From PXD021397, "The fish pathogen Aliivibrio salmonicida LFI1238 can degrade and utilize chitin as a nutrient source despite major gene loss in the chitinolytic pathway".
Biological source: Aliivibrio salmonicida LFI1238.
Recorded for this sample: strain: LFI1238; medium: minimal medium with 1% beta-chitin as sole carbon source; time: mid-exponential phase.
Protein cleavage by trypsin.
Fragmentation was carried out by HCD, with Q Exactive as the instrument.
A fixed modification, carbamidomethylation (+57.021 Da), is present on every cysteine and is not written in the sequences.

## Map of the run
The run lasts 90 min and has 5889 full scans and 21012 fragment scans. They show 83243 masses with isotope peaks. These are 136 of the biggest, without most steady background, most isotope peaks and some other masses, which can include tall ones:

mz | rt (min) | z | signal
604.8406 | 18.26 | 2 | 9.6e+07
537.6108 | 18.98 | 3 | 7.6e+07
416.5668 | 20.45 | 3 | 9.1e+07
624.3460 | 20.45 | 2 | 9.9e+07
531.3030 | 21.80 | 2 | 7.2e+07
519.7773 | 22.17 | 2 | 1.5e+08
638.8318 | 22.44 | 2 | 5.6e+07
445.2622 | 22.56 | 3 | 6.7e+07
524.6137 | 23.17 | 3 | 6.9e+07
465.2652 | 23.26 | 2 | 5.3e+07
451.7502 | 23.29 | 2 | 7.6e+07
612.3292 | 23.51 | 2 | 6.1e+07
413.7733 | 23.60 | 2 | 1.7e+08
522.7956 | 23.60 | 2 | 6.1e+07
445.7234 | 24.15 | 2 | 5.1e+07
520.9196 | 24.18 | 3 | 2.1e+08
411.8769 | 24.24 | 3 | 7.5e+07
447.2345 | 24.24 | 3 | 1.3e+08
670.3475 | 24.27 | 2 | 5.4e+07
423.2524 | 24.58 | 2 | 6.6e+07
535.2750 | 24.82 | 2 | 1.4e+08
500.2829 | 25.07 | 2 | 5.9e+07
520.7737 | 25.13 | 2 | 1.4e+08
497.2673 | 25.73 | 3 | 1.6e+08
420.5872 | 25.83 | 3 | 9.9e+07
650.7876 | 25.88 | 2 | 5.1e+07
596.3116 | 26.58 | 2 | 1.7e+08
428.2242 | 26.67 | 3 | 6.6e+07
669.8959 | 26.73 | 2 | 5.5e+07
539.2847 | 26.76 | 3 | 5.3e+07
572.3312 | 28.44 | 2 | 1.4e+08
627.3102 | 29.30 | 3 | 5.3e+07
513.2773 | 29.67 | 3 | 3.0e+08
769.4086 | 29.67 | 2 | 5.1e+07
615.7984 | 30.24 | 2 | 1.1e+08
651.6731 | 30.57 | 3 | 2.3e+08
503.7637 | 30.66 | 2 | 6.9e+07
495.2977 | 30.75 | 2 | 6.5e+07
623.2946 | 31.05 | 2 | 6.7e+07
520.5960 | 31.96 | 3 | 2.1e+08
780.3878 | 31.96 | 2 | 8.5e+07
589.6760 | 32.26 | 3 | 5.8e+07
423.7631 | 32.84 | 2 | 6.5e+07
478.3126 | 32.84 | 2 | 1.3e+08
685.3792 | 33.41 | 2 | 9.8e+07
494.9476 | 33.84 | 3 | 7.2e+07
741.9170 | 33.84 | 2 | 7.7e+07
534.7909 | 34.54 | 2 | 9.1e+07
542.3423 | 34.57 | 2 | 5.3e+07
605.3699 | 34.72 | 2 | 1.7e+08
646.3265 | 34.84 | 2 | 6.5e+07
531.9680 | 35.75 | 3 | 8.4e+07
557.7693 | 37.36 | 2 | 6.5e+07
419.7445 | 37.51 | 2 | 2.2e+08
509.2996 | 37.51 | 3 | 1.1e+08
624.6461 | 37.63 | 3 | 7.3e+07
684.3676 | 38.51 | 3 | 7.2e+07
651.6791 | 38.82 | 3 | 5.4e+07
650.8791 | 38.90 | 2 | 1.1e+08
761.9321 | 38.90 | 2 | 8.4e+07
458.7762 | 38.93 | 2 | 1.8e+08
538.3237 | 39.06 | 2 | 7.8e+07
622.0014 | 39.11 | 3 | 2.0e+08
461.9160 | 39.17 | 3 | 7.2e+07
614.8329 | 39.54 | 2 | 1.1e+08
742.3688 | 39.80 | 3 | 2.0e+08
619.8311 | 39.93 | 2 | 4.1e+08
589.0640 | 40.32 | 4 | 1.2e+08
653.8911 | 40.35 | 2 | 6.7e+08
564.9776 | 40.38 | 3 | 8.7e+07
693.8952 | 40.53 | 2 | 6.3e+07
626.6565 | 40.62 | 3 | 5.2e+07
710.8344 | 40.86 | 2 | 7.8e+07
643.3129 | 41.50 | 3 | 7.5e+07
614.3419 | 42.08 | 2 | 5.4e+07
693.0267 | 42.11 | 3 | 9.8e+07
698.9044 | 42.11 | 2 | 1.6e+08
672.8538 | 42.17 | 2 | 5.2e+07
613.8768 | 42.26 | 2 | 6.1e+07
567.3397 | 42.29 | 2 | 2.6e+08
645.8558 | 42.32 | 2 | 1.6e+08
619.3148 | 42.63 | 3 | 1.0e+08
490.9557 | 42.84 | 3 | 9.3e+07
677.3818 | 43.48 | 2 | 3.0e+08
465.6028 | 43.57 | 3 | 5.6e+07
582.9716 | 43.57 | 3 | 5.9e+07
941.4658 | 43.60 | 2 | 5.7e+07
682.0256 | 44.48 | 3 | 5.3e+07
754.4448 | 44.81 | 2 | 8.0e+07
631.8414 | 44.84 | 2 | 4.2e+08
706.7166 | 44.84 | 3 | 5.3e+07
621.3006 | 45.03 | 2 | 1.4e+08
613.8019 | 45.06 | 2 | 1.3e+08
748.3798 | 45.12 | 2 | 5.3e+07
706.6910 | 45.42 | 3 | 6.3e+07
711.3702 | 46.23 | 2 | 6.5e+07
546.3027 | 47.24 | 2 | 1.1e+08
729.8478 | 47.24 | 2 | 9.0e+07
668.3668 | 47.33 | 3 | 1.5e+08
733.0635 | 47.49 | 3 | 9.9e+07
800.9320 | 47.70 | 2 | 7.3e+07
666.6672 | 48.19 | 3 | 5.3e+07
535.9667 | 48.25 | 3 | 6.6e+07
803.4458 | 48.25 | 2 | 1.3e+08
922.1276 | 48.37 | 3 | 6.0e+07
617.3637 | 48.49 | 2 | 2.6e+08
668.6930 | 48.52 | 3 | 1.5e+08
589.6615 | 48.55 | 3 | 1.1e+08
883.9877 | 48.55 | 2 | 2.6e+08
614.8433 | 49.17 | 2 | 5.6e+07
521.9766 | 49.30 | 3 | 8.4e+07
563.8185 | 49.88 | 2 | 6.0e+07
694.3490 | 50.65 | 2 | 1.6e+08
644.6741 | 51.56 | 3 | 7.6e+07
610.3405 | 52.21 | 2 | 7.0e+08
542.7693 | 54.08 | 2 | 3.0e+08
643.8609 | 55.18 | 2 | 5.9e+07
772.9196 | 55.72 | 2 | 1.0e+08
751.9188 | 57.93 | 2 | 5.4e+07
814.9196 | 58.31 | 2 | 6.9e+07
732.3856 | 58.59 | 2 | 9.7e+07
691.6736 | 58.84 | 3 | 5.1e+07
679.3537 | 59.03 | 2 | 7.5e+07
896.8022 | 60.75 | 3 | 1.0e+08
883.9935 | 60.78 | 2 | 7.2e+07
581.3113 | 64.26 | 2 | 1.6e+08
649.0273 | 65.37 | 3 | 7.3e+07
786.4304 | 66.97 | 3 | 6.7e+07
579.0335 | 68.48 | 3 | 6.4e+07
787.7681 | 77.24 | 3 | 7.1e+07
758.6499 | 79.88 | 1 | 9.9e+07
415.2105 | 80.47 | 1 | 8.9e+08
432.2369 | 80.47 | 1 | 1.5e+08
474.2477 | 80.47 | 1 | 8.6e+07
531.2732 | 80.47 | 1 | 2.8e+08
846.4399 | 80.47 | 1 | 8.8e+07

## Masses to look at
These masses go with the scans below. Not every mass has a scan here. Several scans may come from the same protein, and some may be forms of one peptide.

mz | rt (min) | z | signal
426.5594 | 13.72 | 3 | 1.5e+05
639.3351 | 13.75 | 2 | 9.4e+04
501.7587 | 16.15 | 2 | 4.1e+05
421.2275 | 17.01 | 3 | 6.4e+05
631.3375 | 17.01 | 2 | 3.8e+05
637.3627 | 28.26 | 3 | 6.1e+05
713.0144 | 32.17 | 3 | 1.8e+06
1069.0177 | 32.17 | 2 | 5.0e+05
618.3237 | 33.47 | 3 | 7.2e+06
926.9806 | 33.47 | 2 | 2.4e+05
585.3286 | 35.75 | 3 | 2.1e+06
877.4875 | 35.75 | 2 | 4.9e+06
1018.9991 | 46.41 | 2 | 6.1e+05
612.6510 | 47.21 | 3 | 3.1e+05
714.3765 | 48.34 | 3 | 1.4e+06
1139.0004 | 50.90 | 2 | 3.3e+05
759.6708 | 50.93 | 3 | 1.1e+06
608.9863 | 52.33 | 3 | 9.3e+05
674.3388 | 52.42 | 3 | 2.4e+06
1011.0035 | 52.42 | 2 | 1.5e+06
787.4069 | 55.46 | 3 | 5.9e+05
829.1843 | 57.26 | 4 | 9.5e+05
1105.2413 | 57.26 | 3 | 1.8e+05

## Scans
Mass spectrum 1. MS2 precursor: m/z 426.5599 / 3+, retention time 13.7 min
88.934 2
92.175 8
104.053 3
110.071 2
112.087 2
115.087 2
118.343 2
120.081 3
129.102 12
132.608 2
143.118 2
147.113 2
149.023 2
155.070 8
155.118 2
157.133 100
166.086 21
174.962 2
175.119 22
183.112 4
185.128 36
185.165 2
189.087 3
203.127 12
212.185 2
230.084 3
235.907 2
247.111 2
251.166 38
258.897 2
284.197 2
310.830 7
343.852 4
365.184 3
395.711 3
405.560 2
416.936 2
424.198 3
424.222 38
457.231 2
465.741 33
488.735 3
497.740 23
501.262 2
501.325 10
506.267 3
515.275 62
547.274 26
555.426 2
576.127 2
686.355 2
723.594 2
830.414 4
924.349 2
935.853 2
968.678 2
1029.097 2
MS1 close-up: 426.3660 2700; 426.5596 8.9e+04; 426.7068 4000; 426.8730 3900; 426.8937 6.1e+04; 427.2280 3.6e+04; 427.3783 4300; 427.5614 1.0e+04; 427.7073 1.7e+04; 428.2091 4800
Matched peaks: 175.119 -> y1 +R, 501.325 -> y4 +GLR, 251.166 -> y4^2, 395.711 -> y7^2 +SSD, 424.222 -> y8^2 +G, 497.740 -> y9^2 +M[Oxidation], 547.274 -> y10^2 +V, 365.184 -> y10^3, 185.128 -> b2 +AI, 284.197 -> b3 +V, 686.355 -> y6-NH3, 830.414 -> y8-NH3, 465.741 -> y9-CH4SO^2, 488.735 -> y9-H2O^2, 515.275 -> y10-CH4SO^2, 157.133 -> a2, 247.111 -> int VM[Oxidation], 104.053 -> immonium M, 112.087 -> immonium R-NH3
Assignment: AIVM[Oxidation]GSSDGLRR
Assignment confidence: high
Close rivals: -

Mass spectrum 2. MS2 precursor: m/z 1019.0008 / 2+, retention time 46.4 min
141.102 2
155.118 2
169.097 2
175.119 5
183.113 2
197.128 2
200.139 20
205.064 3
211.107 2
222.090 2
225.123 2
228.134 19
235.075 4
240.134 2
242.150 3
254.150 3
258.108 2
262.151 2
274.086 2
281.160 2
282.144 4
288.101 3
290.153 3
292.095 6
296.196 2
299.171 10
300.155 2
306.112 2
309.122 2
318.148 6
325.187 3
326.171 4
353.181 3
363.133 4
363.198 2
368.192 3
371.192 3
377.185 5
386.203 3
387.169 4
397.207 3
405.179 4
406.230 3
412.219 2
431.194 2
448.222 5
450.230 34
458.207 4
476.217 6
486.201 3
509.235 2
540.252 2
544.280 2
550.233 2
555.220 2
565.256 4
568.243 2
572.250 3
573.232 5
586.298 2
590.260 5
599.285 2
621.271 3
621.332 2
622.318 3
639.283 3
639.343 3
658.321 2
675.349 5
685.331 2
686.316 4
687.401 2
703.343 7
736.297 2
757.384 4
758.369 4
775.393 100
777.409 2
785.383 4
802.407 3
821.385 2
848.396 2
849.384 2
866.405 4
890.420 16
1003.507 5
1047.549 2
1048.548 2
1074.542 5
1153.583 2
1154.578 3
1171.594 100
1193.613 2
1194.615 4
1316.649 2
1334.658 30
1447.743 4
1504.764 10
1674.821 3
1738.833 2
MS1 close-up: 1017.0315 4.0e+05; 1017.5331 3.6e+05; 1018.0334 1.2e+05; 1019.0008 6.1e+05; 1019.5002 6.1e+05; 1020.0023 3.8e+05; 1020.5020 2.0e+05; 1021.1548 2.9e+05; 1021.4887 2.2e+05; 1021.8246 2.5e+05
Matched peaks: 175.119 -> y1 +R, 262.151 -> y2 +S, 363.198 -> y3 +T, 450.230 -> y4 +S, 565.256 -> y5 +D, 775.393 -> y7 +PL, 890.420 -> y8 +D, 1003.507 -> y9 +I, 1074.542 -> y10 +A, 1171.594 -> y11 +P, 586.298 -> y11^2, 1334.658 -> y12 +Y, 1447.743 -> y13 +L, 1504.764 -> y14 +G, 1738.833 -> y16 +SM[Oxidation], 228.134 -> b2 +NI, 299.171 -> b3 +A, 386.203 -> b4 +S, 590.260 -> b6 +M[Oxidation]G, 703.343 -> b7 +L, 866.405 -> b8 +Y, 757.384 -> y7-H2O, 758.369 -> y7-NH3, 1153.583 -> y11-H2O, 1154.578 -> y11-NH3, 1316.649 -> y12-H2O, 211.107 -> b2-NH3, 281.160 -> b3-H2O, 282.144 -> b3-NH3, 368.192 -> b4-H2O, 572.250 -> b6-H2O, 573.232 -> b6-NH3, 639.343 -> b7-CH4SO, 685.331 -> b7-H2O, 686.316 -> b7-NH3, 802.407 -> b8-CH4SO, 848.396 -> b8-H2O, 849.384 -> b8-NH3, 200.139 -> a2, 675.349 -> a7, 141.102 -> int PA-CO, 169.097 -> int PA, 205.064 -> int M[Oxidation]G, 235.075 -> int SM[Oxidation], 274.086 -> int SM[Oxidation]G-H2O, 288.101 -> int ASM[Oxidation]-H2O, 292.095 -> int SM[Oxidation]G, 300.155 -> int AID, 306.112 -> int ASM[Oxidation], 318.148 -> int M[Oxidation]GL, 326.171 -> int IDP, 363.133 -> int ASM[Oxidation]G, 397.207 -> int PAID, 405.179 -> int SM[Oxidation]GL
Assignment: NIASM[Oxidation]GLYPAIDPLDSTSR
Assignment confidence: high
Close rivals: -

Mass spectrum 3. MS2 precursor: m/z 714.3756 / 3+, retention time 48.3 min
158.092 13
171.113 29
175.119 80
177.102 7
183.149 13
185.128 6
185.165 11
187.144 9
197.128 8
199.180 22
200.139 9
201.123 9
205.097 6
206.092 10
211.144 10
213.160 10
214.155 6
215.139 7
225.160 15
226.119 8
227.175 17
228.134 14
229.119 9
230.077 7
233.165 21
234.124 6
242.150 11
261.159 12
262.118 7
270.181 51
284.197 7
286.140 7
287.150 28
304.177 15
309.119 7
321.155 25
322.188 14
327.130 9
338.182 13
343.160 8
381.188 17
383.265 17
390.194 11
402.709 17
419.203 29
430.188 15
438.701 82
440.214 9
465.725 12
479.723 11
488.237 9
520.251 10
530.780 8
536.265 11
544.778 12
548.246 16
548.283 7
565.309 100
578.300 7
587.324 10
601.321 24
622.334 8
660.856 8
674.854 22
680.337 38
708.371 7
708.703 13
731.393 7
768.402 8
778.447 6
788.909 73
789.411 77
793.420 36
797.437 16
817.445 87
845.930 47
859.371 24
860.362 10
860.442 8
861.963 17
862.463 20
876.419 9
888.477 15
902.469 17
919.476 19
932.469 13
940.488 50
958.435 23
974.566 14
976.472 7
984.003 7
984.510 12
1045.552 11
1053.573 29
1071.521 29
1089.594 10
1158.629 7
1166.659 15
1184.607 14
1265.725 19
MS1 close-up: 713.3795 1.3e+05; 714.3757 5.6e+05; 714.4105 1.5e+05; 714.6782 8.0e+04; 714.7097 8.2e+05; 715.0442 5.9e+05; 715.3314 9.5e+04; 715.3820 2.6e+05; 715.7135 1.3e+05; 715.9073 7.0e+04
Matched peaks: 175.119 -> y1 +R, 338.182 -> y2 +Y, 565.309 -> y4 +NI, 680.337 -> y5 +D, 793.420 -> y6 +I, 940.488 -> y7 +F, 1053.573 -> y8 +L, 1166.659 -> y9 +L, 1265.725 -> y10 +V, 797.437 -> y13^2 +GRD, 861.963 -> y14^2 +E, 919.476 -> y15^2 +D, 304.177 -> b2 +FR, 419.203 -> b3 +D, 548.246 -> b4 +E, 381.188 -> b6^2 +GR, 438.701 -> b7^2 +D, 488.237 -> b8^2 +V, 544.778 -> b9^2 +L, 601.321 -> b10^2 +L, 674.854 -> b11^2 +F, 731.393 -> b12^2 +I, 788.909 -> b13^2 +D, 845.930 -> b14^2 +N, 902.469 -> b15^2 +I, 984.003 -> b16^2 +Y, 158.092 -> y1-NH3, 321.155 -> y2-NH3, 548.283 -> y4-NH3, 287.150 -> b2-NH3, 859.371 -> b7-NH3, 430.188 -> b7-NH3^2, 958.435 -> b8-NH3, 479.723 -> b8-NH3^2, 1071.521 -> b9-NH3, 536.265 -> b9-NH3^2, 1184.607 -> b10-NH3, 520.251 -> a4, 708.371 -> p-H2O^3, 708.703 -> p-NH3^3, 185.165 -> int VL-CO, 199.180 -> int LL-CO, 200.139 -> int NI-CO, 201.123 -> int ID-CO, 213.160 -> int VL, 227.175 -> int LL, 228.134 -> int NI, 229.119 -> int ID, 230.077 -> int DN, 233.165 -> int LF-CO, 261.159 -> int LF, 343.160 -> int IDN, 789.411 -> b13^2 iso1, 862.463 -> y14^2 iso1, 984.510 -> b16^2 iso1
Assignment: FRDEGRDVLLFIDNIYR
Assignment confidence: high
Close rivals: -
Likely co-fragmented peptide: GLVLIDPPYELAK [z=2] - 171.113 -> b2, 270.181 -> b3, 383.265 -> b4, 817.445 -> y7, 932.469 -> y8, 1045.552 -> y9

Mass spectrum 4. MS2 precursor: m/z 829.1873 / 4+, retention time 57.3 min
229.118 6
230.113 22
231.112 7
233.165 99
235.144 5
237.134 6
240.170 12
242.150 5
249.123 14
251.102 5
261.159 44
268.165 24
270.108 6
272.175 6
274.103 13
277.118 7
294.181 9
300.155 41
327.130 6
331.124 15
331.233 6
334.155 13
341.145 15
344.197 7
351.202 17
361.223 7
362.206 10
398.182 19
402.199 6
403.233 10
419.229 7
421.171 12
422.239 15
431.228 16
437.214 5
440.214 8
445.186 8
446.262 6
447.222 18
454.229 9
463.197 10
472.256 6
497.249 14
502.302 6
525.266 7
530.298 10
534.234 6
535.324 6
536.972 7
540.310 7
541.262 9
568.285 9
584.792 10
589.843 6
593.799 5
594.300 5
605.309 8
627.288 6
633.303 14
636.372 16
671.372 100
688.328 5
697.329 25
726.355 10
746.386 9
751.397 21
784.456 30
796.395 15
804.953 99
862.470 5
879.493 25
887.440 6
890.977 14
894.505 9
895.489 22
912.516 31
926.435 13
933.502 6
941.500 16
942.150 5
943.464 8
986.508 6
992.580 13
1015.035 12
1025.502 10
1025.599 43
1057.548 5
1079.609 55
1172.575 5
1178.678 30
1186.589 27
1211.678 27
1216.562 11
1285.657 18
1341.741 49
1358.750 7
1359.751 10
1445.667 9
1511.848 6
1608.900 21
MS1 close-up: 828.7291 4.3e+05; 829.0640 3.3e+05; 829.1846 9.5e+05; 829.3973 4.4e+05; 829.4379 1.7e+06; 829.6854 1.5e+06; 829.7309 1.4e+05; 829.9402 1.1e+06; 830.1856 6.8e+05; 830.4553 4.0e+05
Matched peaks: 294.181 -> y2 +FK, 351.202 -> y3 +G, 422.239 -> y4 +A, 535.324 -> y5 +L, 268.165 -> y5^2, 636.372 -> y6 +T, 751.397 -> y7 +D, 879.493 -> y8 +K, 992.580 -> y9 +L, 1079.609 -> y10 +S, 540.310 -> y10^2, 1178.678 -> y11 +V, 589.843 -> y11^2, 1341.741 -> y12 +Y, 671.372 -> y12^2, 1511.848 -> y14 +GI, 1608.900 -> y15 +P, 804.953 -> y15^2, 536.972 -> y15^3, 862.470 -> y16^2 +D, 890.977 -> y17^2 +G, 941.500 -> y18^2 +T, 1015.035 -> y19^2 +F, 942.150 -> y26^3, 261.159 -> b2 +FL, 362.206 -> b3 +T, 887.440 -> b7, 986.508 -> b8 +V, 1057.548 -> b9 +A, 1186.589 -> b10 +E, 593.799 -> b10^2, 1285.657 -> b11 +V, 344.197 -> b3-H2O, 472.256 -> b4-H2O, 584.792 -> b10-H2O^2, 233.165 -> a2, 229.118 -> int EV, 230.113 -> int TQ, 231.112 -> int FT-H2O, 237.134 -> int HV, 242.150 -> int LAG, 249.123 -> int FT, 270.108 -> int GDP, 274.103 -> int TGD, 300.155 -> int VAE, 327.130 -> int GDPG, 398.182 -> int PYH, 421.171 -> int FTGD, 431.228 -> int PGIY, 437.214 -> int HVAE, 447.222 -> int AEVF, 497.249 -> int PYHV, 530.298 -> int PGIYV, 568.285 -> int PYHVA, 697.329 -> int PYHVAE, 594.300 -> b10^2 iso1
Assignment: FLTQPYHVAEVFTGDPGIYVSLKDTLAGFK
Assignment confidence: high
Close rivals: -

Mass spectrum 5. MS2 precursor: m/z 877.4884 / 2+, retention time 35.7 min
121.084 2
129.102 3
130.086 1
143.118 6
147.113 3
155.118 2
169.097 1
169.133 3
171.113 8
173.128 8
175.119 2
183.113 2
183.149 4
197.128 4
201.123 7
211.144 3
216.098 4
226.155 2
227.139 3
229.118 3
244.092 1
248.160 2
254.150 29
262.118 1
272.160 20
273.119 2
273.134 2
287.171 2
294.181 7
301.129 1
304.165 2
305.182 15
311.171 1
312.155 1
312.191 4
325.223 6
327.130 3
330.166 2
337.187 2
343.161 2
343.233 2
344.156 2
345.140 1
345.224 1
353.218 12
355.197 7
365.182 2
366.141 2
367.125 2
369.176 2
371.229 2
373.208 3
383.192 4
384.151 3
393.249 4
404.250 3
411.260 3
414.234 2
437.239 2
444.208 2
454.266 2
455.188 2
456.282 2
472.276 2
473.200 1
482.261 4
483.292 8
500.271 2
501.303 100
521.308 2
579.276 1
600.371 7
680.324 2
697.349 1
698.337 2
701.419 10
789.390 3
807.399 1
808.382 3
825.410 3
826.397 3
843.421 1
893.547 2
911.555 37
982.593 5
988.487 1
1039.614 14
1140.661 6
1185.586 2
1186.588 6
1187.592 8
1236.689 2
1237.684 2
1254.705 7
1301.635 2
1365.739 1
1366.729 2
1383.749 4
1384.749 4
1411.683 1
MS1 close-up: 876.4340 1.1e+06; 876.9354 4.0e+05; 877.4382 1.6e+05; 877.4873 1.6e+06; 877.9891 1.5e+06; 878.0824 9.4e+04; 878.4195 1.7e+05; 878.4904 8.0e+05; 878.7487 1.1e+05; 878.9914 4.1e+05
Matched peaks: 147.113 -> y1 +K, 248.160 -> y2 +T, 305.182 -> y3 +G, 404.250 -> y4 +V, 501.303 -> y5 +P, 600.371 -> y6 +V, 701.419 -> y7 +T, 911.555 -> y9 +PI, 456.282 -> y9^2, 982.593 -> y10 +A, 1039.614 -> y11 +G, 1140.661 -> y12 +T, 1254.705 -> y13 +N, 1383.749 -> y14 +E, 171.113 -> b2 +GL, 272.160 -> b3 +T, 371.229 -> b4 +V, 500.271 -> b5 +E, 843.421 -> b9, 129.102 -> y1-H2O, 130.086 -> y1-NH3, 287.171 -> y3-H2O, 483.292 -> y5-H2O, 893.547 -> y9-H2O, 1236.689 -> y13-H2O, 1237.684 -> y13-NH3, 1365.739 -> y14-H2O, 1366.729 -> y14-NH3, 254.150 -> b3-H2O, 353.218 -> b4-H2O, 482.261 -> b5-H2O, 697.349 -> b7-H2O, 698.337 -> b7-NH3, 825.410 -> b9-H2O, 826.397 -> b9-NH3, 143.118 -> a2, 343.233 -> a4, 472.276 -> a5, 169.097 -> int AP, 169.133 -> int VP-CO, 173.128 -> int TV-CO, 183.113 -> int TV-H2O, 183.149 -> int PI-CO, 197.128 -> int VP, 201.123 -> int TV, 211.144 -> int PI, 216.098 -> int NT, 229.118 -> int VE, 244.092 -> int EN, 273.119 -> int NTG, 294.181 -> int PIT-H2O, 312.155 -> int TVE-H2O, 312.191 -> int PIT, 327.130 -> int ENT-H2O, 330.166 -> int TVE, 343.161 -> int VEN, 344.156 -> int NTGA, 345.140 -> int ENT, 355.197 -> int PVGT, 411.260 -> int PITV, 444.208 -> int TVEN, 1384.749 -> y14 iso1
Assignment: GLTVENTGAPITVPVGTK
Assignment confidence: high
Close rivals: -

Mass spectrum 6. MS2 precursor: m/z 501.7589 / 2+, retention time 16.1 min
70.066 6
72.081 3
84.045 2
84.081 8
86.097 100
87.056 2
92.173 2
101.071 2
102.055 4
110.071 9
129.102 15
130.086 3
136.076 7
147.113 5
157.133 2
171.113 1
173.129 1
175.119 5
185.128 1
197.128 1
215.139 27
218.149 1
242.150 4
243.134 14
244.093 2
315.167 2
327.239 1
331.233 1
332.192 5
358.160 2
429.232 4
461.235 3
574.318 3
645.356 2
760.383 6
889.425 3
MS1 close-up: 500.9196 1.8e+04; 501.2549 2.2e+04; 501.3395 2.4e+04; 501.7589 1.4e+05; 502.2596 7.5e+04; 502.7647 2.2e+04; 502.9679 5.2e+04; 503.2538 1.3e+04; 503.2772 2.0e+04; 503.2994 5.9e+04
Matched peaks: 147.113 -> y1 +K, 218.149 -> y2 +A, 332.192 -> y3 +N, 461.235 -> y4 +E, 574.318 -> y5 +L, 645.356 -> y6 +A, 760.383 -> y7 +D, 889.425 -> y8 +E, 243.134 -> b2 +IE, 358.160 -> b3 +D, 129.102 -> y1-H2O, 130.086 -> y1-NH3, 315.167 -> y3-NH3, 215.139 -> a2, 157.133 -> int AL-CO, 185.128 -> int AL, 244.093 -> int EN, 84.045 -> immonium E-H2O, 84.081 -> immonium K-NH3, 86.097 -> immonium L/I, 87.056 -> immonium N, 102.055 -> immonium E
Assignment: IEDALENAK
Assignment confidence: high
Close rivals: -

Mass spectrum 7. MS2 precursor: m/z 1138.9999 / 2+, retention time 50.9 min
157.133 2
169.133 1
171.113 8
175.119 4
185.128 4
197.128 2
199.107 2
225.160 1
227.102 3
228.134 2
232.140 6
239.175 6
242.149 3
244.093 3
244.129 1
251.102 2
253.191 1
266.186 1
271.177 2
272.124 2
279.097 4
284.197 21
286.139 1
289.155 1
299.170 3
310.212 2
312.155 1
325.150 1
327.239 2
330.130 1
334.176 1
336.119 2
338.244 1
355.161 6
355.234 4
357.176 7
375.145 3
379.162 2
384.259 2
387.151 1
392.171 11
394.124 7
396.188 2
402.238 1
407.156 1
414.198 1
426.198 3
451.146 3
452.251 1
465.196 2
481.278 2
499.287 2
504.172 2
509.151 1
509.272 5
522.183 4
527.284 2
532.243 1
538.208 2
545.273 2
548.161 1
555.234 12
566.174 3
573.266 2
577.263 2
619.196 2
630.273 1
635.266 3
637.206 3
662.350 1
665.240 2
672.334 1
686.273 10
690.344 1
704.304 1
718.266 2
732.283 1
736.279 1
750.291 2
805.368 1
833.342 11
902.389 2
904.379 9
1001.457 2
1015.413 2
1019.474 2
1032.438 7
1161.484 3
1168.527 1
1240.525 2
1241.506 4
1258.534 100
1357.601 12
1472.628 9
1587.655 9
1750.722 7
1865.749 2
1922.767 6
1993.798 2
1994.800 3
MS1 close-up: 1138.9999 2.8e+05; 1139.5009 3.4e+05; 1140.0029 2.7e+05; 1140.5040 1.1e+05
Matched peaks: 175.119 -> y1 +R, 232.140 -> y2 +G, 392.171 -> y3 +C, 555.234 -> y4 +Y, 686.273 -> y5 +M, 833.342 -> y6 +F, 904.379 -> y7 +A, 1032.438 -> y8 +Q, 1161.484 -> y9 +E, 1258.534 -> y10 +P, 1357.601 -> y11 +V, 1472.628 -> y12 +D, 1587.655 -> y13 +D, 1750.722 -> y14 +Y, 1865.749 -> y15 +D, 1922.767 -> y16 +G, 1993.798 -> y17 +A, 171.113 -> b2 +GL, 284.197 -> b3 +L, 355.234 -> b4 +A, 527.284 -> b6 +GD, 690.344 -> b7 +Y, 805.368 -> b8 +D, 1019.474 -> b10 +DV, 375.145 -> y3-NH3, 538.208 -> y4-NH3, 1015.413 -> y8-NH3, 1240.525 -> y10-H2O, 1241.506 -> y10-NH3, 266.186 -> b3-H2O, 509.272 -> b6-H2O, 672.334 -> b7-H2O, 902.389 -> b9-H2O, 1001.457 -> b10-H2O, 327.239 -> a4, 499.287 -> a6, 662.350 -> a7, 157.133 -> int LA-CO, 169.133 -> int VP-CO, 185.128 -> int LA, 197.128 -> int VP, 199.107 -> int PE-CO, 227.102 -> int PE, 242.149 -> int LAG, 244.093 -> int AGD, 251.102 -> int DY-CO, 279.097 -> int DY, 312.155 -> int DVP, 330.130 -> int DDV, 336.119 -> int GDY, 355.161 -> int PEQ, 357.176 -> int LAGD, 394.124 -> int DYD, 407.156 -> int AGDY, 426.198 -> int PEQA, 451.146 -> int GDYD, 509.151 -> int DYDD, 573.266 -> int PEQAF, 704.304 -> int PEQAFM, 1994.800 -> y17 iso1
Assignment: GLLAGDYDDVPEQAFMYCGR
Assignment confidence: high
Close rivals: -

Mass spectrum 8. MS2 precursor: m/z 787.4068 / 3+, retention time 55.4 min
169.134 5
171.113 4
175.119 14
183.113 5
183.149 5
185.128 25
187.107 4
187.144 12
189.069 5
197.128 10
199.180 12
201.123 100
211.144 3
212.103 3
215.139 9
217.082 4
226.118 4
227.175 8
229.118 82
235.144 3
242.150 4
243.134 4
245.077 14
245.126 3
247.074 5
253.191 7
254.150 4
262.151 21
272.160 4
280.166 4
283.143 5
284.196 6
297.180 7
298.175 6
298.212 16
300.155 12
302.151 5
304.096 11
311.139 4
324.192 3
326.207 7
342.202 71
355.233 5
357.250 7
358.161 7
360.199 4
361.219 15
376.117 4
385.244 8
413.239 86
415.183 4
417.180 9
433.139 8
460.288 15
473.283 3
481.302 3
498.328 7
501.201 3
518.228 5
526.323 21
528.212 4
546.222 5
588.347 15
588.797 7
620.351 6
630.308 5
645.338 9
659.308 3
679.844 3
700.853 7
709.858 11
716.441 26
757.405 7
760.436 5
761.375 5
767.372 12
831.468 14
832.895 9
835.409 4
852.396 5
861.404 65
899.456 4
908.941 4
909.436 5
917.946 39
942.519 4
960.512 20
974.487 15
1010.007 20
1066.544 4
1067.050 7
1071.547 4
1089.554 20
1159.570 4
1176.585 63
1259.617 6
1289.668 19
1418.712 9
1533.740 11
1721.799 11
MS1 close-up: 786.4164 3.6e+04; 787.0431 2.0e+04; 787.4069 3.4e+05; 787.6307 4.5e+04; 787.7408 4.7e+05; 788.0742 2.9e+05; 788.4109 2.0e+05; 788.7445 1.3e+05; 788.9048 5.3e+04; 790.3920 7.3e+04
Matched peaks: 175.119 -> y1 +R, 262.151 -> y2 +S, 361.219 -> y3 +V, 460.288 -> y4 +V, 588.347 -> y5 +Q, 716.441 -> y6 +K, 831.468 -> y7 +D, 960.512 -> y8 +E, 1089.554 -> y9 +E, 1176.585 -> y10 +S, 588.797 -> y10^2, 1289.668 -> y11 +L, 645.338 -> y11^2, 1418.712 -> y12 +E, 709.858 -> y12^2, 1533.740 -> y13 +D, 767.372 -> y13^2, 832.895 -> y14^2 +M, 1721.799 -> y15 +G, 861.404 -> y15^2, 917.946 -> y16^2 +L, 974.487 -> y17^2 +I, 1010.007 -> y18^2 +A, 1066.544 -> y19^2 +I, 229.118 -> b2 +DI, 342.202 -> b3 +I, 413.239 -> b4 +A, 526.323 -> b5 +I, 1071.547 -> b10, 245.126 -> y2-NH3, 700.853 -> y12-H2O^2, 852.396 -> y15-H2O^2, 908.941 -> y16-H2O^2, 909.436 -> y16-NH3^2, 324.192 -> b3-H2O, 201.123 -> a2, 385.244 -> a4, 498.328 -> a5, 171.113 -> int LG, 185.128 -> int IA, 187.107 -> int VS, 189.069 -> int GM, 199.180 -> int II-CO, 215.139 -> int EL-CO, 217.082 -> int SE, 227.175 -> int II, 243.134 -> int EL, 245.077 -> int DE, 247.074 -> int MD, 284.196 -> int ILG, 298.212 -> int IIA, 302.151 -> int LGM, 304.096 -> int GMD, 355.233 -> int AILG, 358.161 -> int DEL, 376.117 -> int MDE, 417.180 -> int LGMD, 433.139 -> int GMDE, 1067.050 -> y19^2 iso1
Assignment: DIIAILGMDELSEEDKQVVSR
Assignment confidence: high
Close rivals: -

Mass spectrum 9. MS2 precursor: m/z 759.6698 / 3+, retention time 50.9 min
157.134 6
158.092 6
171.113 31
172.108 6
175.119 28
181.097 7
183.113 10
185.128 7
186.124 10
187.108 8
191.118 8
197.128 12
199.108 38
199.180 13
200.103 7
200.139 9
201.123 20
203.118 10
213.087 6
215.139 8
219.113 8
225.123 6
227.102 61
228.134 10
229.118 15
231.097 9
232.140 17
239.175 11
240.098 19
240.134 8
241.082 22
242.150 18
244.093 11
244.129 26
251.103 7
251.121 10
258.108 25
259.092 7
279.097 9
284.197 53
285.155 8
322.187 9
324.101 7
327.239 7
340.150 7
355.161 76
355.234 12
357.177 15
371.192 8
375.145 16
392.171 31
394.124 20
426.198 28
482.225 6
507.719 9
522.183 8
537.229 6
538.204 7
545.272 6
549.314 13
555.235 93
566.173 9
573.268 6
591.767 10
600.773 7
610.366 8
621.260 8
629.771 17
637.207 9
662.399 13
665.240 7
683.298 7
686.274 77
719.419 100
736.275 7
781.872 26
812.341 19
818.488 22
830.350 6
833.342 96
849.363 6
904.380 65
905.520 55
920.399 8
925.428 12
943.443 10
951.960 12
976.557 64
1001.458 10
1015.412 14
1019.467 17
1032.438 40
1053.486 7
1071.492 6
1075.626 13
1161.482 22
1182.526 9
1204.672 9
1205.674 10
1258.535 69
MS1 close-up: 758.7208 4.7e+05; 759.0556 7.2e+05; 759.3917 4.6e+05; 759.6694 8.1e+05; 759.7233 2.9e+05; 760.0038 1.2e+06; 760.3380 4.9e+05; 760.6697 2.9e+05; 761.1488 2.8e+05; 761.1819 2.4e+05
The same neutral mass as scan 7, in a different charge state and at about the same time. Recurring here: that scan's y3, y4, y5, y6, y7, y8, y9 and y10.
Matched peaks: 175.119 -> y1 +R, 232.140 -> y2 +G, 392.171 -> y3 +C, 555.235 -> y4 +Y, 686.274 -> y5 +M, 833.342 -> y6 +F, 904.380 -> y7 +A, 1032.438 -> y8 +Q, 1161.482 -> y9 +E, 1258.535 -> y10 +P, 629.771 -> y10^2, 171.113 -> b2 +GL, 284.197 -> b3 +L, 355.234 -> b4 +A, 920.399 -> b9, 1019.467 -> b10 +V, 158.092 -> y1-NH3, 375.145 -> y3-NH3, 538.204 -> y4-NH3, 1015.412 -> y8-NH3, 621.260 -> y10-NH3^2, 1001.458 -> b10-H2O, 327.239 -> a4, 242.150 -> int LAG, 244.093 -> int AGD, 355.161 -> int PEQ, 357.177 -> int LAGD, 394.124 -> int DYD, 426.198 -> int PEQA, 573.268 -> int PEQAF
Assignment: GLLAGDYDDVPEQAFMYCGR
Assignment confidence: high
Close rivals: -
Likely co-fragmented peptide: EEGKEQELQEVASVGINLFR [z=3] - 259.092 -> b2, 322.187 -> y2, 549.314 -> y4, 662.399 -> y5, 719.419 -> y6, 818.488 -> y7, 830.350 -> b7, 905.520 -> y8, 976.557 -> y9, 1071.492 -> b9, 1075.626 -> y10, 1204.672 -> y11

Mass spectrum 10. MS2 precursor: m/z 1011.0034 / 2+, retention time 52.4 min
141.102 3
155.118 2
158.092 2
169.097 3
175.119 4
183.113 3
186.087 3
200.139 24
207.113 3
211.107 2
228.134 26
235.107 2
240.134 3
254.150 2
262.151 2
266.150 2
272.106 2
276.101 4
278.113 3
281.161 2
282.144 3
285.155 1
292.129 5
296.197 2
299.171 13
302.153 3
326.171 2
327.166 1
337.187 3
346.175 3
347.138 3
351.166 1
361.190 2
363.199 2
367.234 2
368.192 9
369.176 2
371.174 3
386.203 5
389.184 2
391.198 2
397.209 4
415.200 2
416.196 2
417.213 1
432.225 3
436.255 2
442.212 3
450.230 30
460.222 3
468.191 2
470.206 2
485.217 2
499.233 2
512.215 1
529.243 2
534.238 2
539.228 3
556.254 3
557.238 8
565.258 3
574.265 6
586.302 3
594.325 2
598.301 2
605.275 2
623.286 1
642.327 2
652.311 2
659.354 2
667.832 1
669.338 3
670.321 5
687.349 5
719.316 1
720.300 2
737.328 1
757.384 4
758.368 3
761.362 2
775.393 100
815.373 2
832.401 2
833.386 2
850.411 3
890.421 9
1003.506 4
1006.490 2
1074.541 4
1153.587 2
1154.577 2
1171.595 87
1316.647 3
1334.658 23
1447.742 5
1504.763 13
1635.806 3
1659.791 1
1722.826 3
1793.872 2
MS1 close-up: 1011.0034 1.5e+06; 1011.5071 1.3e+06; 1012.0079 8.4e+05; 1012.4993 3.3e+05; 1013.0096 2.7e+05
Relative to scan 2, the neutral mass is about 15.99 Da lighter. Shared peaks include scan 2's y8, y9, y10, y11, y11^2, y12, y13 and y14. Moved by the same mass: that scan's b6 to 574.265, b7 to 687.349, b8 to 850.411, y16 to 1722.826.
Matched peaks: 175.119 -> y1 +R, 262.151 -> y2 +S, 363.199 -> y3 +T, 450.230 -> y4 +S, 565.258 -> y5 +D, 775.393 -> y7 +PL, 890.421 -> y8 +D, 1003.506 -> y9 +I, 1074.541 -> y10 +A, 1171.595 -> y11 +P, 586.302 -> y11^2, 1334.658 -> y12 +Y, 667.832 -> y12^2, 1447.742 -> y13 +L, 1504.763 -> y14 +G, 1635.806 -> y15 +M, 1722.826 -> y16 +S, 1793.872 -> y17 +A, 228.134 -> b2 +NI, 299.171 -> b3 +A, 386.203 -> b4 +S, 574.265 -> b6 +MG, 687.349 -> b7 +L, 850.411 -> b8 +Y, 158.092 -> y1-NH3, 346.175 -> y3-NH3, 432.225 -> y4-H2O, 757.384 -> y7-H2O, 758.368 -> y7-NH3, 1153.587 -> y11-H2O, 1154.577 -> y11-NH3, 1316.647 -> y12-H2O, 211.107 -> b2-NH3, 281.161 -> b3-H2O, 282.144 -> b3-NH3, 368.192 -> b4-H2O, 369.176 -> b4-NH3, 499.233 -> b5-H2O, 556.254 -> b6-H2O, 557.238 -> b6-NH3, 669.338 -> b7-H2O, 670.321 -> b7-NH3, 832.401 -> b8-H2O, 833.386 -> b8-NH3, 200.139 -> a2, 659.354 -> a7, 141.102 -> int PA-CO, 169.097 -> int PA, 276.101 -> int SMG, 302.153 -> int MGL, 326.171 -> int IDP, 347.138 -> int ASMG, 389.184 -> int SMGL, 397.209 -> int PAID
Assignment: NIASMGLYPAIDPLDSTSR
Assignment confidence: high
Close rivals: -
Likely co-fragmented peptide: SFGAPAENELYYFASIDK [z=2] - 235.107 -> b2, 292.129 -> b3, 460.222 -> b5, 1006.490 -> y8, 1659.791 -> y14

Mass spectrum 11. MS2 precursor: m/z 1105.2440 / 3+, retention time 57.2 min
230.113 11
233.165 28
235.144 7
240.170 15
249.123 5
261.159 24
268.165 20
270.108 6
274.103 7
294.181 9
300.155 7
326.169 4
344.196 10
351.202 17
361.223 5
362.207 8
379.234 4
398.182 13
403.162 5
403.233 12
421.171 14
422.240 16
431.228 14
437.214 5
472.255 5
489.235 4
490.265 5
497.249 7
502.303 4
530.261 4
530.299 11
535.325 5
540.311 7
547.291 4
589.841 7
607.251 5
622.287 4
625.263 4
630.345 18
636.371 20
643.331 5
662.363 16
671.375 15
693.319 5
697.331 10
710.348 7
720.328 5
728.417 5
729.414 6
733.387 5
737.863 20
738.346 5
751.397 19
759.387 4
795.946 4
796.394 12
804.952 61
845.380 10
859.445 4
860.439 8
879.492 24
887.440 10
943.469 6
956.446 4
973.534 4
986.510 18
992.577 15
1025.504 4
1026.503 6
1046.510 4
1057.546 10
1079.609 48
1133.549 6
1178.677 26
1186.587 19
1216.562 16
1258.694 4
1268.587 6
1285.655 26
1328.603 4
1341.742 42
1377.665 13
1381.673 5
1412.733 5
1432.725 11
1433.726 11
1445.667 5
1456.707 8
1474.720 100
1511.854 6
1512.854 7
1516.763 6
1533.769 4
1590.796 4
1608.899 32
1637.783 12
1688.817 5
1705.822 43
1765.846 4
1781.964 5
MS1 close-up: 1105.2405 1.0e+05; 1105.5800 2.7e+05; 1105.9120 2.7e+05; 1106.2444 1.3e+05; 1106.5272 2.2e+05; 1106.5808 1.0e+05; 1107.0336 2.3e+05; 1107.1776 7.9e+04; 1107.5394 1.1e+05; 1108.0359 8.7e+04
The same neutral mass as scan 4, in a different charge state and at about the same time. Recurring here: scan 4's y10^2, y11, y11^2, y12, y12^2, y14, y15 and y15^2.
Matched peaks: 294.181 -> y2 +FK, 351.202 -> y3 +G, 422.240 -> y4 +A, 535.325 -> y5 +L, 268.165 -> y5^2, 636.371 -> y6 +T, 751.397 -> y7 +D, 879.492 -> y8 +K, 992.577 -> y9 +L, 1079.609 -> y10 +S, 540.311 -> y10^2, 1178.677 -> y11 +V, 589.841 -> y11^2, 1341.742 -> y12 +Y, 671.375 -> y12^2, 1511.854 -> y14 +GI, 1608.899 -> y15 +P, 804.952 -> y15^2, 1412.733 -> y26^2, 261.159 -> b2 +FL, 362.207 -> b3 +T, 490.265 -> b4 +Q, 887.440 -> b7 +PYH, 986.510 -> b8 +V, 1057.546 -> b9 +A, 1186.587 -> b10 +E, 1285.655 -> b11 +V, 643.331 -> b11^2, 1432.725 -> b12 +F, 1533.769 -> b13 +T, 1590.796 -> b14 +G, 1705.822 -> b15 +D, 733.387 -> y7-H2O, 662.363 -> y12-H2O^2, 795.946 -> y15-H2O^2, 344.196 -> b3-H2O, 472.255 -> b4-H2O, 233.165 -> a2, 859.445 -> a7, 230.113 -> int TQ, 249.123 -> int FT, 270.108 -> int GDP, 274.103 -> int TGD, 300.155 -> int VAE, 398.182 -> int PYH, 421.171 -> int FTGD, 431.228 -> int PGIY, 437.214 -> int HVAE, 497.249 -> int PYHV, 530.299 -> int PGIYV, 697.331 -> int PYHVAE, 1433.726 -> b12 iso1, 1512.854 -> y14 iso1
Assignment: FLTQPYHVAEVFTGDPGIYVSLKDTLAGFK
Assignment confidence: high
Close rivals: -

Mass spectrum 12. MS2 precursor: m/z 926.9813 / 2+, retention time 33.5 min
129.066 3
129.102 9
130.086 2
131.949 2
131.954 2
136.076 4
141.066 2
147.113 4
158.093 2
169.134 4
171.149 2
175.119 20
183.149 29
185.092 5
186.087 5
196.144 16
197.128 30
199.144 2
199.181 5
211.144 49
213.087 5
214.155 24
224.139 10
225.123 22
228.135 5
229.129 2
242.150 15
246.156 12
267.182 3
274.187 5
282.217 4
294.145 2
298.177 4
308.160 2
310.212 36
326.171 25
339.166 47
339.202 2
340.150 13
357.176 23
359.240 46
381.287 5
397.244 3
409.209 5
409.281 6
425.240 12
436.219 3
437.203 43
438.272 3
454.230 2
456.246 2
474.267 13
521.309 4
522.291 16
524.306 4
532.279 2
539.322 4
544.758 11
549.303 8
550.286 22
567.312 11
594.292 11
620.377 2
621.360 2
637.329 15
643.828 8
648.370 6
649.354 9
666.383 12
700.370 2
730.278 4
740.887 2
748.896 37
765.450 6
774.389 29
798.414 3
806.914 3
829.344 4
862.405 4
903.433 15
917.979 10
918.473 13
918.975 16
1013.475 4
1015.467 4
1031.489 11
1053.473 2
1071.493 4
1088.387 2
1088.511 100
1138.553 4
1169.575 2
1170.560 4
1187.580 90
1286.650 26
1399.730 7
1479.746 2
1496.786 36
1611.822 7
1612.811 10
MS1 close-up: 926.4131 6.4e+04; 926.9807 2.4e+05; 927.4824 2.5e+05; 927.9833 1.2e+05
Matched peaks: 175.119 -> y1 +R, 246.156 -> y2 +A, 359.240 -> y3 +I, 474.267 -> y4 +D, 637.329 -> y5 +Y, 774.389 -> y6 +H, 903.433 -> y7 +E, 1031.489 -> y8 +Q, 1088.511 -> y9 +G, 544.758 -> y9^2, 1187.580 -> y10 +V, 594.292 -> y10^2, 1286.650 -> y11 +V, 643.828 -> y11^2, 1399.730 -> y12 +L, 700.370 -> y12^2, 1496.786 -> y13 +P, 748.896 -> y13^2, 1611.822 -> y14 +D, 242.150 -> b2 +QL, 357.176 -> b3 +D, 454.230 -> b4 +P, 567.312 -> b5 +L, 666.383 -> b6 +V, 765.450 -> b7 +V, 158.093 -> y1-NH3, 229.129 -> y2-NH3, 1013.475 -> y8-H2O, 1071.493 -> y9-NH3, 1169.575 -> y10-H2O, 1170.560 -> y10-NH3, 1479.746 -> y13-NH3, 224.139 -> b2-H2O, 225.123 -> b2-NH3, 339.166 -> b3-H2O, 340.150 -> b3-NH3, 436.219 -> b4-H2O, 437.203 -> b4-NH3, 549.303 -> b5-H2O, 550.286 -> b5-NH3, 648.370 -> b6-H2O, 649.354 -> b6-NH3, 214.155 -> a2, 539.322 -> a5, 917.979 -> p-H2O^2, 918.473 -> p-NH3^2, 171.149 -> int VV-CO, 183.149 -> int PL-CO, 185.092 -> int DP-CO, 186.087 -> int GQ, 199.144 -> int VV, 211.144 -> int PL, 213.087 -> int DP, 310.212 -> int PLV, 326.171 -> int LDP, 409.281 -> int PLVV, 425.240 -> int DPLV, 136.076 -> immonium Y, 918.975 -> p-NH3^2 iso1
Assignment: QLDPLVVGQEHYDIAR
Assignment confidence: high
Close rivals: -

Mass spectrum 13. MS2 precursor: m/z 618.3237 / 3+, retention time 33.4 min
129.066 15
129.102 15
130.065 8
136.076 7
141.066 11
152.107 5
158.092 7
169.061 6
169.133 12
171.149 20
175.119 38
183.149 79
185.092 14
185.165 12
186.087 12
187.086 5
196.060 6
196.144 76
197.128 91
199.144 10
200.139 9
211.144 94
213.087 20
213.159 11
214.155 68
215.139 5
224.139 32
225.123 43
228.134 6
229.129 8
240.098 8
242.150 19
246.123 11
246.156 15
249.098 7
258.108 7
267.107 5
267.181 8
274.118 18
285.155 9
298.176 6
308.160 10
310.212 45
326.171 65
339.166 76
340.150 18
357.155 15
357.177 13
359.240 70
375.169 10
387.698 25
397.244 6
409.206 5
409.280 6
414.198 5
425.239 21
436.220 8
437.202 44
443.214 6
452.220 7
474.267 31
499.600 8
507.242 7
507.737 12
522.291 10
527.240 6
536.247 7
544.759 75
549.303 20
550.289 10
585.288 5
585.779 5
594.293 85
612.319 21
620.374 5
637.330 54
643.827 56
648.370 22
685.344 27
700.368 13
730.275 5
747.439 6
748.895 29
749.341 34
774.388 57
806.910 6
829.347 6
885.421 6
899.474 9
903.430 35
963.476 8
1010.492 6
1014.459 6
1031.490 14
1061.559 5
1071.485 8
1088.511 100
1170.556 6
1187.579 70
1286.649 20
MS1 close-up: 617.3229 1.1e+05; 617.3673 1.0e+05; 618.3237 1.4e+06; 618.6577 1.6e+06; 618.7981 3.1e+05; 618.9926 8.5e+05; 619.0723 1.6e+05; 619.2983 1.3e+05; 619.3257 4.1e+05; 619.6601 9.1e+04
Same neutral mass as scan 12, at another charge and at about the same time. Shared peaks include that scan's y9, y9^2, y10, y10^2, y11, y11^2, y12^2 and y13^2.
Matched peaks: 175.119 -> y1 +R, 246.156 -> y2 +A, 359.240 -> y3 +I, 474.267 -> y4 +D, 637.330 -> y5 +Y, 774.388 -> y6 +H, 387.698 -> y6^2, 903.430 -> y7 +E, 452.220 -> y7^2, 1031.490 -> y8 +Q, 1088.511 -> y9 +G, 544.759 -> y9^2, 1187.579 -> y10 +V, 594.293 -> y10^2, 1286.649 -> y11 +V, 643.827 -> y11^2, 700.368 -> y12^2 +L, 748.895 -> y13^2 +P, 499.600 -> y13^3, 242.150 -> b2 +QL, 357.177 -> b3 +D, 158.092 -> y1-NH3, 229.129 -> y2-NH3, 885.421 -> y7-H2O, 443.214 -> y7-H2O^2, 1014.459 -> y8-NH3, 507.242 -> y8-H2O^2, 507.737 -> y8-NH3^2, 1071.485 -> y9-NH3, 536.247 -> y9-NH3^2, 1170.556 -> y10-NH3, 585.288 -> y10-H2O^2, 585.779 -> y10-NH3^2, 224.139 -> b2-H2O, 225.123 -> b2-NH3, 339.166 -> b3-H2O, 340.150 -> b3-NH3, 436.220 -> b4-H2O, 437.202 -> b4-NH3, 549.303 -> b5-H2O, 550.289 -> b5-NH3, 648.370 -> b6-H2O, 747.439 -> b7-H2O, 1061.559 -> b10-H2O, 214.155 -> a2, 612.319 -> p-H2O^3, 171.149 -> int VV-CO, 183.149 -> int PL-CO, 185.092 -> int DP-CO, 185.165 -> int LV-CO, 186.087 -> int GQ, 199.144 -> int VV, 211.144 -> int PL, 213.087 -> int DP, 213.159 -> int LV, 240.098 -> int QE-H2O, 249.098 -> int EH-H2O, 258.108 -> int QE, 267.107 -> int EH, 285.155 -> int VGQ, 310.212 -> int PLV, 326.171 -> int LDP, 409.280 -> int PLVV, 414.198 -> int VGQE, 425.239 -> int DPLV, 136.076 -> immonium Y
Assignment: QLDPLVVGQEHYDIAR
Assignment confidence: high
Close rivals: -

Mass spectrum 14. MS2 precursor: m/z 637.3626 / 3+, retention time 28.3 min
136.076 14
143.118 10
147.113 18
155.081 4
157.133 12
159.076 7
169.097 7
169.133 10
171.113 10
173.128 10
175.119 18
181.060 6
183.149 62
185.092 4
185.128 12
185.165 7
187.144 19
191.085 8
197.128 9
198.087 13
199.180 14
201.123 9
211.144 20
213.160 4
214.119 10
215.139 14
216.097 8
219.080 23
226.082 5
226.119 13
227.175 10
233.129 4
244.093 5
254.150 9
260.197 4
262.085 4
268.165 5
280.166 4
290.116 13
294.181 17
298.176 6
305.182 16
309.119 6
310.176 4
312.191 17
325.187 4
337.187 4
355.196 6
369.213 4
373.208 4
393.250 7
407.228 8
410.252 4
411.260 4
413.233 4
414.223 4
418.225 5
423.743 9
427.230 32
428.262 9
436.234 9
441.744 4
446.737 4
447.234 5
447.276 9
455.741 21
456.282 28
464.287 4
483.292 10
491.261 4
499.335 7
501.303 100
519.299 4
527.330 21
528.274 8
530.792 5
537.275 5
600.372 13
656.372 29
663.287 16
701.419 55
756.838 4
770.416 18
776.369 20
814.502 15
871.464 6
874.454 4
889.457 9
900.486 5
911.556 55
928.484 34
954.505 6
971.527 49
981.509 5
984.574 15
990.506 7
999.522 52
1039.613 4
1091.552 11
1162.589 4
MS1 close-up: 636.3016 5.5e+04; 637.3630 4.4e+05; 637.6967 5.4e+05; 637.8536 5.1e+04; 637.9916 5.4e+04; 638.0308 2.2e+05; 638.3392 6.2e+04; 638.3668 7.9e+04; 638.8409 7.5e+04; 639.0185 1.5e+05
Relative to scan 5, the neutral mass is about 156.10 Da heavier. The peaks in common include that scan's y1, y3, y5, y6, y7, y9, y9^2 and y11. Moved by the same mass: that scan's b3 to 428.262 (b4 here), b4 to 527.330 (b5 here), b5 to 656.372 (b6 here), b9 to 999.522 (b10 here).
Matched peaks: 147.113 -> y1 +K, 305.182 -> y3 +GT, 501.303 -> y5 +PV, 600.372 -> y6 +V, 701.419 -> y7 +T, 814.502 -> y8 +I, 911.556 -> y9 +P, 456.282 -> y9^2, 1039.613 -> y11 +GA, 428.262 -> b4, 527.330 -> b5 +V, 656.372 -> b6 +E, 770.416 -> b7 +N, 871.464 -> b8 +T, 436.234 -> b8^2, 928.484 -> b9 +G, 999.522 -> b10 +A, 483.292 -> y5-H2O, 447.276 -> y9-H2O^2, 410.252 -> b4-H2O, 427.230 -> b8-H2O^2, 455.741 -> b9-H2O^2, 981.509 -> b10-H2O, 491.261 -> b10-H2O^2, 499.335 -> a5, 900.486 -> a9, 971.527 -> a10, 143.118 -> int GL-CO, 159.076 -> int TG, 169.097 -> int AP, 169.133 -> int VP-CO, 171.113 -> int GL, 173.128 -> int TV-CO, 183.149 -> int PI-CO, 187.144 -> int LT-CO, 197.128 -> int VP, 198.087 -> int NT-H2O, 201.123 -> int TV, 211.144 -> int PI, 215.139 -> int LT, 216.097 -> int NT, 226.082 -> int EN-H2O, 226.119 -> int GAP, 244.093 -> int EN, 254.150 -> int PVG, 280.166 -> int TVP-H2O, 294.181 -> int PIT-H2O, 298.176 -> int TVP, 312.191 -> int PIT, 355.196 -> int PVGT, 411.260 -> int PITV
Assignment: RGLTVENTGAPITVPVGTK
Assignment confidence: high
Close rivals: -
Likely co-fragmented peptide: IATTLINNMER [z=2] - 175.119 -> y1, 185.128 -> b2, 663.287 -> y5, 776.369 -> y6, 889.457 -> y7, 990.506 -> y8, 1091.552 -> y9, 1162.589 -> y10

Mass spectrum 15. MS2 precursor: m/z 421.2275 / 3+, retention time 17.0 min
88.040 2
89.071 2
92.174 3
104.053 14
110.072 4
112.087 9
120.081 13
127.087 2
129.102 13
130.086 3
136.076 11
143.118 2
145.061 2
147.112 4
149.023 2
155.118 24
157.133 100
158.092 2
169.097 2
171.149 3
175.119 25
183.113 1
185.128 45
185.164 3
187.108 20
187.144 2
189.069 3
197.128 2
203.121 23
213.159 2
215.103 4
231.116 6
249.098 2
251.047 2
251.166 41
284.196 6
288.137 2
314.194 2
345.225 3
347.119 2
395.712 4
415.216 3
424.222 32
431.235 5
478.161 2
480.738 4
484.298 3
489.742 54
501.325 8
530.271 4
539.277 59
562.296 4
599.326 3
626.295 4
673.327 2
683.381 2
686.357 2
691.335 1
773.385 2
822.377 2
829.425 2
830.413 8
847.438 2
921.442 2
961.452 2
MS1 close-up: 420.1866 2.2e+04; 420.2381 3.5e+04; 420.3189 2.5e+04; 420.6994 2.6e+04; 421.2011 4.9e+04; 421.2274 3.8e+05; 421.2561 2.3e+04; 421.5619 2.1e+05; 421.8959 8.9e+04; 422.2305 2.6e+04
Relative to scan 1, this peptide measures about 16.00 Da lighter. The peaks in common include that scan's b2, b3, y1, y4, y4^2, y7^2 and y8^2. Moved by the same mass, divided by the ion's charge: that scan's y9^2 to 489.742, y10^2 to 539.277.
Matched peaks: 175.119 -> y1 +R, 501.325 -> y4 +GLR, 251.166 -> y4^2, 395.712 -> y7^2 +SSD, 847.438 -> y8 +G, 424.222 -> y8^2, 489.742 -> y9^2 +M, 539.277 -> y10^2 +V, 185.128 -> b2 +AI, 284.196 -> b3 +V, 158.092 -> y1-NH3, 314.194 -> y2-NH3, 484.298 -> y4-NH3, 599.326 -> y5-NH3, 686.357 -> y6-NH3, 773.385 -> y7-NH3, 829.425 -> y8-H2O, 830.413 -> y8-NH3, 415.216 -> y8-H2O^2, 961.452 -> y9-NH3, 480.738 -> y9-H2O^2, 530.271 -> y10-H2O^2, 157.133 -> a2, 145.061 -> int GS, 185.164 -> int IV-CO, 189.069 -> int MG, 203.121 -> int VM-CO, 213.159 -> int IV, 231.116 -> int VM, 288.137 -> int VMG, 347.119 -> int GSSD, 88.040 -> immonium D, 104.053 -> immonium M, 112.087 -> immonium R-NH3
Assignment: AIVMGSSDGLRR
Assignment confidence: high
Close rivals: -

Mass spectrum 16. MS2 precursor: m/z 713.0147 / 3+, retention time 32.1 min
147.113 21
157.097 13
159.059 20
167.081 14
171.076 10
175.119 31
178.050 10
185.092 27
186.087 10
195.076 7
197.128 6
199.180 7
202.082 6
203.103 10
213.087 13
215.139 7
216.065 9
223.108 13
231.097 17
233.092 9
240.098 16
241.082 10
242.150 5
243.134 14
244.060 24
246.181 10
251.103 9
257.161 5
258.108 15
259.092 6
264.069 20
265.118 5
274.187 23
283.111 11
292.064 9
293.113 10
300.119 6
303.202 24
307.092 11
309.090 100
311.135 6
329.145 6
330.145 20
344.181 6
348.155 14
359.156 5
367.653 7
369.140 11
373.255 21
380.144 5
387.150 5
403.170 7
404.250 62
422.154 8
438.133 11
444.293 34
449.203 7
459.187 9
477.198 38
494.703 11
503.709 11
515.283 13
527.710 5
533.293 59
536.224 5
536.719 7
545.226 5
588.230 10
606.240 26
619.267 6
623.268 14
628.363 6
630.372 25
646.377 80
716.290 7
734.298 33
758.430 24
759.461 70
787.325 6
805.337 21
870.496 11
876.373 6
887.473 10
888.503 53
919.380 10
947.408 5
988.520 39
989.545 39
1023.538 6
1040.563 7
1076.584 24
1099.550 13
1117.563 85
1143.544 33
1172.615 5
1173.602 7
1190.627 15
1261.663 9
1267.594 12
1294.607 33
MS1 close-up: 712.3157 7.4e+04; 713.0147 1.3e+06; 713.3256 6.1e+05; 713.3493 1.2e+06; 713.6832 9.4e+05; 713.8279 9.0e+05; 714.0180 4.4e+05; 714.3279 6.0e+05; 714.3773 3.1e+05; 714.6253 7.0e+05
Matched peaks: 147.113 -> y1 +K, 246.181 -> y2 +V, 303.202 -> y3 +G, 404.250 -> y4 +T, 533.293 -> y5 +E, 646.377 -> y6 +L, 759.461 -> y7 +L, 888.503 -> y8 +E, 989.545 -> y9 +T, 1076.584 -> y10 +S, 1190.627 -> y11 +N, 1261.663 -> y12 +A, 619.267 -> b6, 876.373 -> b8 +EQ, 947.408 -> b9 +A, 515.283 -> y5-H2O, 628.363 -> y6-H2O, 870.496 -> y8-H2O, 1172.615 -> y11-H2O, 1173.602 -> y11-NH3, 311.135 -> int EQA-H2O, 329.145 -> int EQA, 330.145 -> int PSY-H2O, 344.181 -> int TEL, 348.155 -> int PSY, 369.140 -> int EEQ-H2O, 380.144 -> int SYE, 387.150 -> int EEQ, 422.154 -> int YEE, 477.198 -> int PSYE, 606.240 -> int PSYEE, 734.298 -> int PSYEEQ
Assignment: AAPSYEEQANSTELLETGVK
Assignment confidence: high
Close rivals: -

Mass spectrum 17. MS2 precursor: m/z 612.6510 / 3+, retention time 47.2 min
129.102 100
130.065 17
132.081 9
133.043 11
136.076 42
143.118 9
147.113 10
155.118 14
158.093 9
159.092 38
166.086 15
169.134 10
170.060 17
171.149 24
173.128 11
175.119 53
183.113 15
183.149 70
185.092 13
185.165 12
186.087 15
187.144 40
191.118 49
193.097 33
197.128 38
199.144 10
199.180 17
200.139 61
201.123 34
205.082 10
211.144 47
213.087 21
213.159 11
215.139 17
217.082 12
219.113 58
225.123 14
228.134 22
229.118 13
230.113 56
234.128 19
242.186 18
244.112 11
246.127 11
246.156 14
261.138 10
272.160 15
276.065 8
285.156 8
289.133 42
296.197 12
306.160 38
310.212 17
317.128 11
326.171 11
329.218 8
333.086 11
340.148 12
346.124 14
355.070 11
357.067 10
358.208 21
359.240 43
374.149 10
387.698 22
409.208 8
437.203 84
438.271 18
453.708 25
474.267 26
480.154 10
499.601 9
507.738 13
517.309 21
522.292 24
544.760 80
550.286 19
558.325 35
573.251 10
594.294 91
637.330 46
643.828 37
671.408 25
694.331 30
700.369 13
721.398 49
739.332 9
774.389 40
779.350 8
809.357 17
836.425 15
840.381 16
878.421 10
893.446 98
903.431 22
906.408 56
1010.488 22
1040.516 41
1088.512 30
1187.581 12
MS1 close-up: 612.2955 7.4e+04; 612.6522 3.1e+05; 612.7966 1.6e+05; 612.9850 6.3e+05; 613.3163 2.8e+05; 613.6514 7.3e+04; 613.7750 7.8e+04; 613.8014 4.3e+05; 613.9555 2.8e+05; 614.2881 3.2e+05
Against scan 12, the neutral mass is about 17.02 Da lighter. Shared peaks include scan 12's y6, y7, y9, y9^2, y10, y10^2, y11^2 and y12^2. Shifted by that mass: scan 12's b4 to 437.203, b5 to 550.286.
Matched peaks: 175.119 -> y1 +R, 246.156 -> y2 +A, 359.240 -> y3 +I, 474.267 -> y4 +D, 637.330 -> y5 +Y, 774.389 -> y6 +H, 387.698 -> y6^2, 903.431 -> y7 +E, 1088.512 -> y9 +GQ, 544.760 -> y9^2, 1187.581 -> y10 +V, 594.294 -> y10^2, 643.828 -> y11^2 +V, 700.369 -> y12^2 +L, 499.601 -> y13^3 +P, 225.123 -> b2 +[Gln->pyro-Glu]-QL, 340.148 -> b3 +D, 437.203 -> b4 +P, 550.286 -> b5 +L, 158.093 -> y1-NH3, 507.738 -> y8-NH3^2, 197.128 -> a2, 409.208 -> a4, 522.292 -> a5, 285.156 -> int VGQ, 310.212 -> int PLV, 326.171 -> int LDP, 136.076 -> immonium Y
Assignment: [Gln->pyro-Glu]-QLDPLVVGQEHYDIAR
Assignment confidence: high
Close rivals: -

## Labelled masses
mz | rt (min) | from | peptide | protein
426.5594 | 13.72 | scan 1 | AIVM[Oxidation]GSSDGLRR | atpD
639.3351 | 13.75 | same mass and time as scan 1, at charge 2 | AIVM[Oxidation]GSSDGLRR | atpD
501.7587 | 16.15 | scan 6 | IEDALENAK | atpD
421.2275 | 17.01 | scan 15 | AIVMGSSDGLRR | atpD
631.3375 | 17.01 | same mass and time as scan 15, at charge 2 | AIVMGSSDGLRR | atpD
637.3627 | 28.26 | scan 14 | RGLTVENTGAPITVPVGTK | atpD
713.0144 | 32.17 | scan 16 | AAPSYEEQANSTELLETGVK | atpD
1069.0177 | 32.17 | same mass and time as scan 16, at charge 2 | AAPSYEEQANSTELLETGVK | atpD
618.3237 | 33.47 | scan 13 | QLDPLVVGQEHYDIAR | atpD
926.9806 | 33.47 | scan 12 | QLDPLVVGQEHYDIAR | atpD
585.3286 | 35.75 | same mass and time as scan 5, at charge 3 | GLTVENTGAPITVPVGTK | atpD
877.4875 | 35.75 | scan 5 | GLTVENTGAPITVPVGTK | atpD
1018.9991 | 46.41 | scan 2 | NIASM[Oxidation]GLYPAIDPLDSTSR | atpD
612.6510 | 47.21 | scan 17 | [Gln->pyro-Glu]-QLDPLVVGQEHYDIAR | atpD
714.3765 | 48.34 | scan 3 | FRDEGRDVLLFIDNIYR | atpD
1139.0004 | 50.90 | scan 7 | GLLAGDYDDVPEQAFMYCGR | atpD
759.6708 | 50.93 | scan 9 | GLLAGDYDDVPEQAFMYCGR | atpD
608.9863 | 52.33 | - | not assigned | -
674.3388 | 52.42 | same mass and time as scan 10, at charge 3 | NIASMGLYPAIDPLDSTSR | atpD
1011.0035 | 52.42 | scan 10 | NIASMGLYPAIDPLDSTSR | atpD
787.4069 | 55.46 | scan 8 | DIIAILGMDELSEEDKQVVSR | atpD
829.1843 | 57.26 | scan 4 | FLTQPYHVAEVFTGDPGIYVSLKDTLAGFK | atpD
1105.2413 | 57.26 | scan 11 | FLTQPYHVAEVFTGDPGIYVSLKDTLAGFK | atpD

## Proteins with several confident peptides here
- Scans 1, 2, 3, 4, 5, 6, 7, 8, 9, 10, 11, 12, 13, 14, 15, 16 and 17: 11 peptides of ATP synthase subunit beta (atpD, B6EHG4). These scans cover residues 54-83, 113-132, 238-254, 332-366, 380-400 and 407-465 of its 467 residues.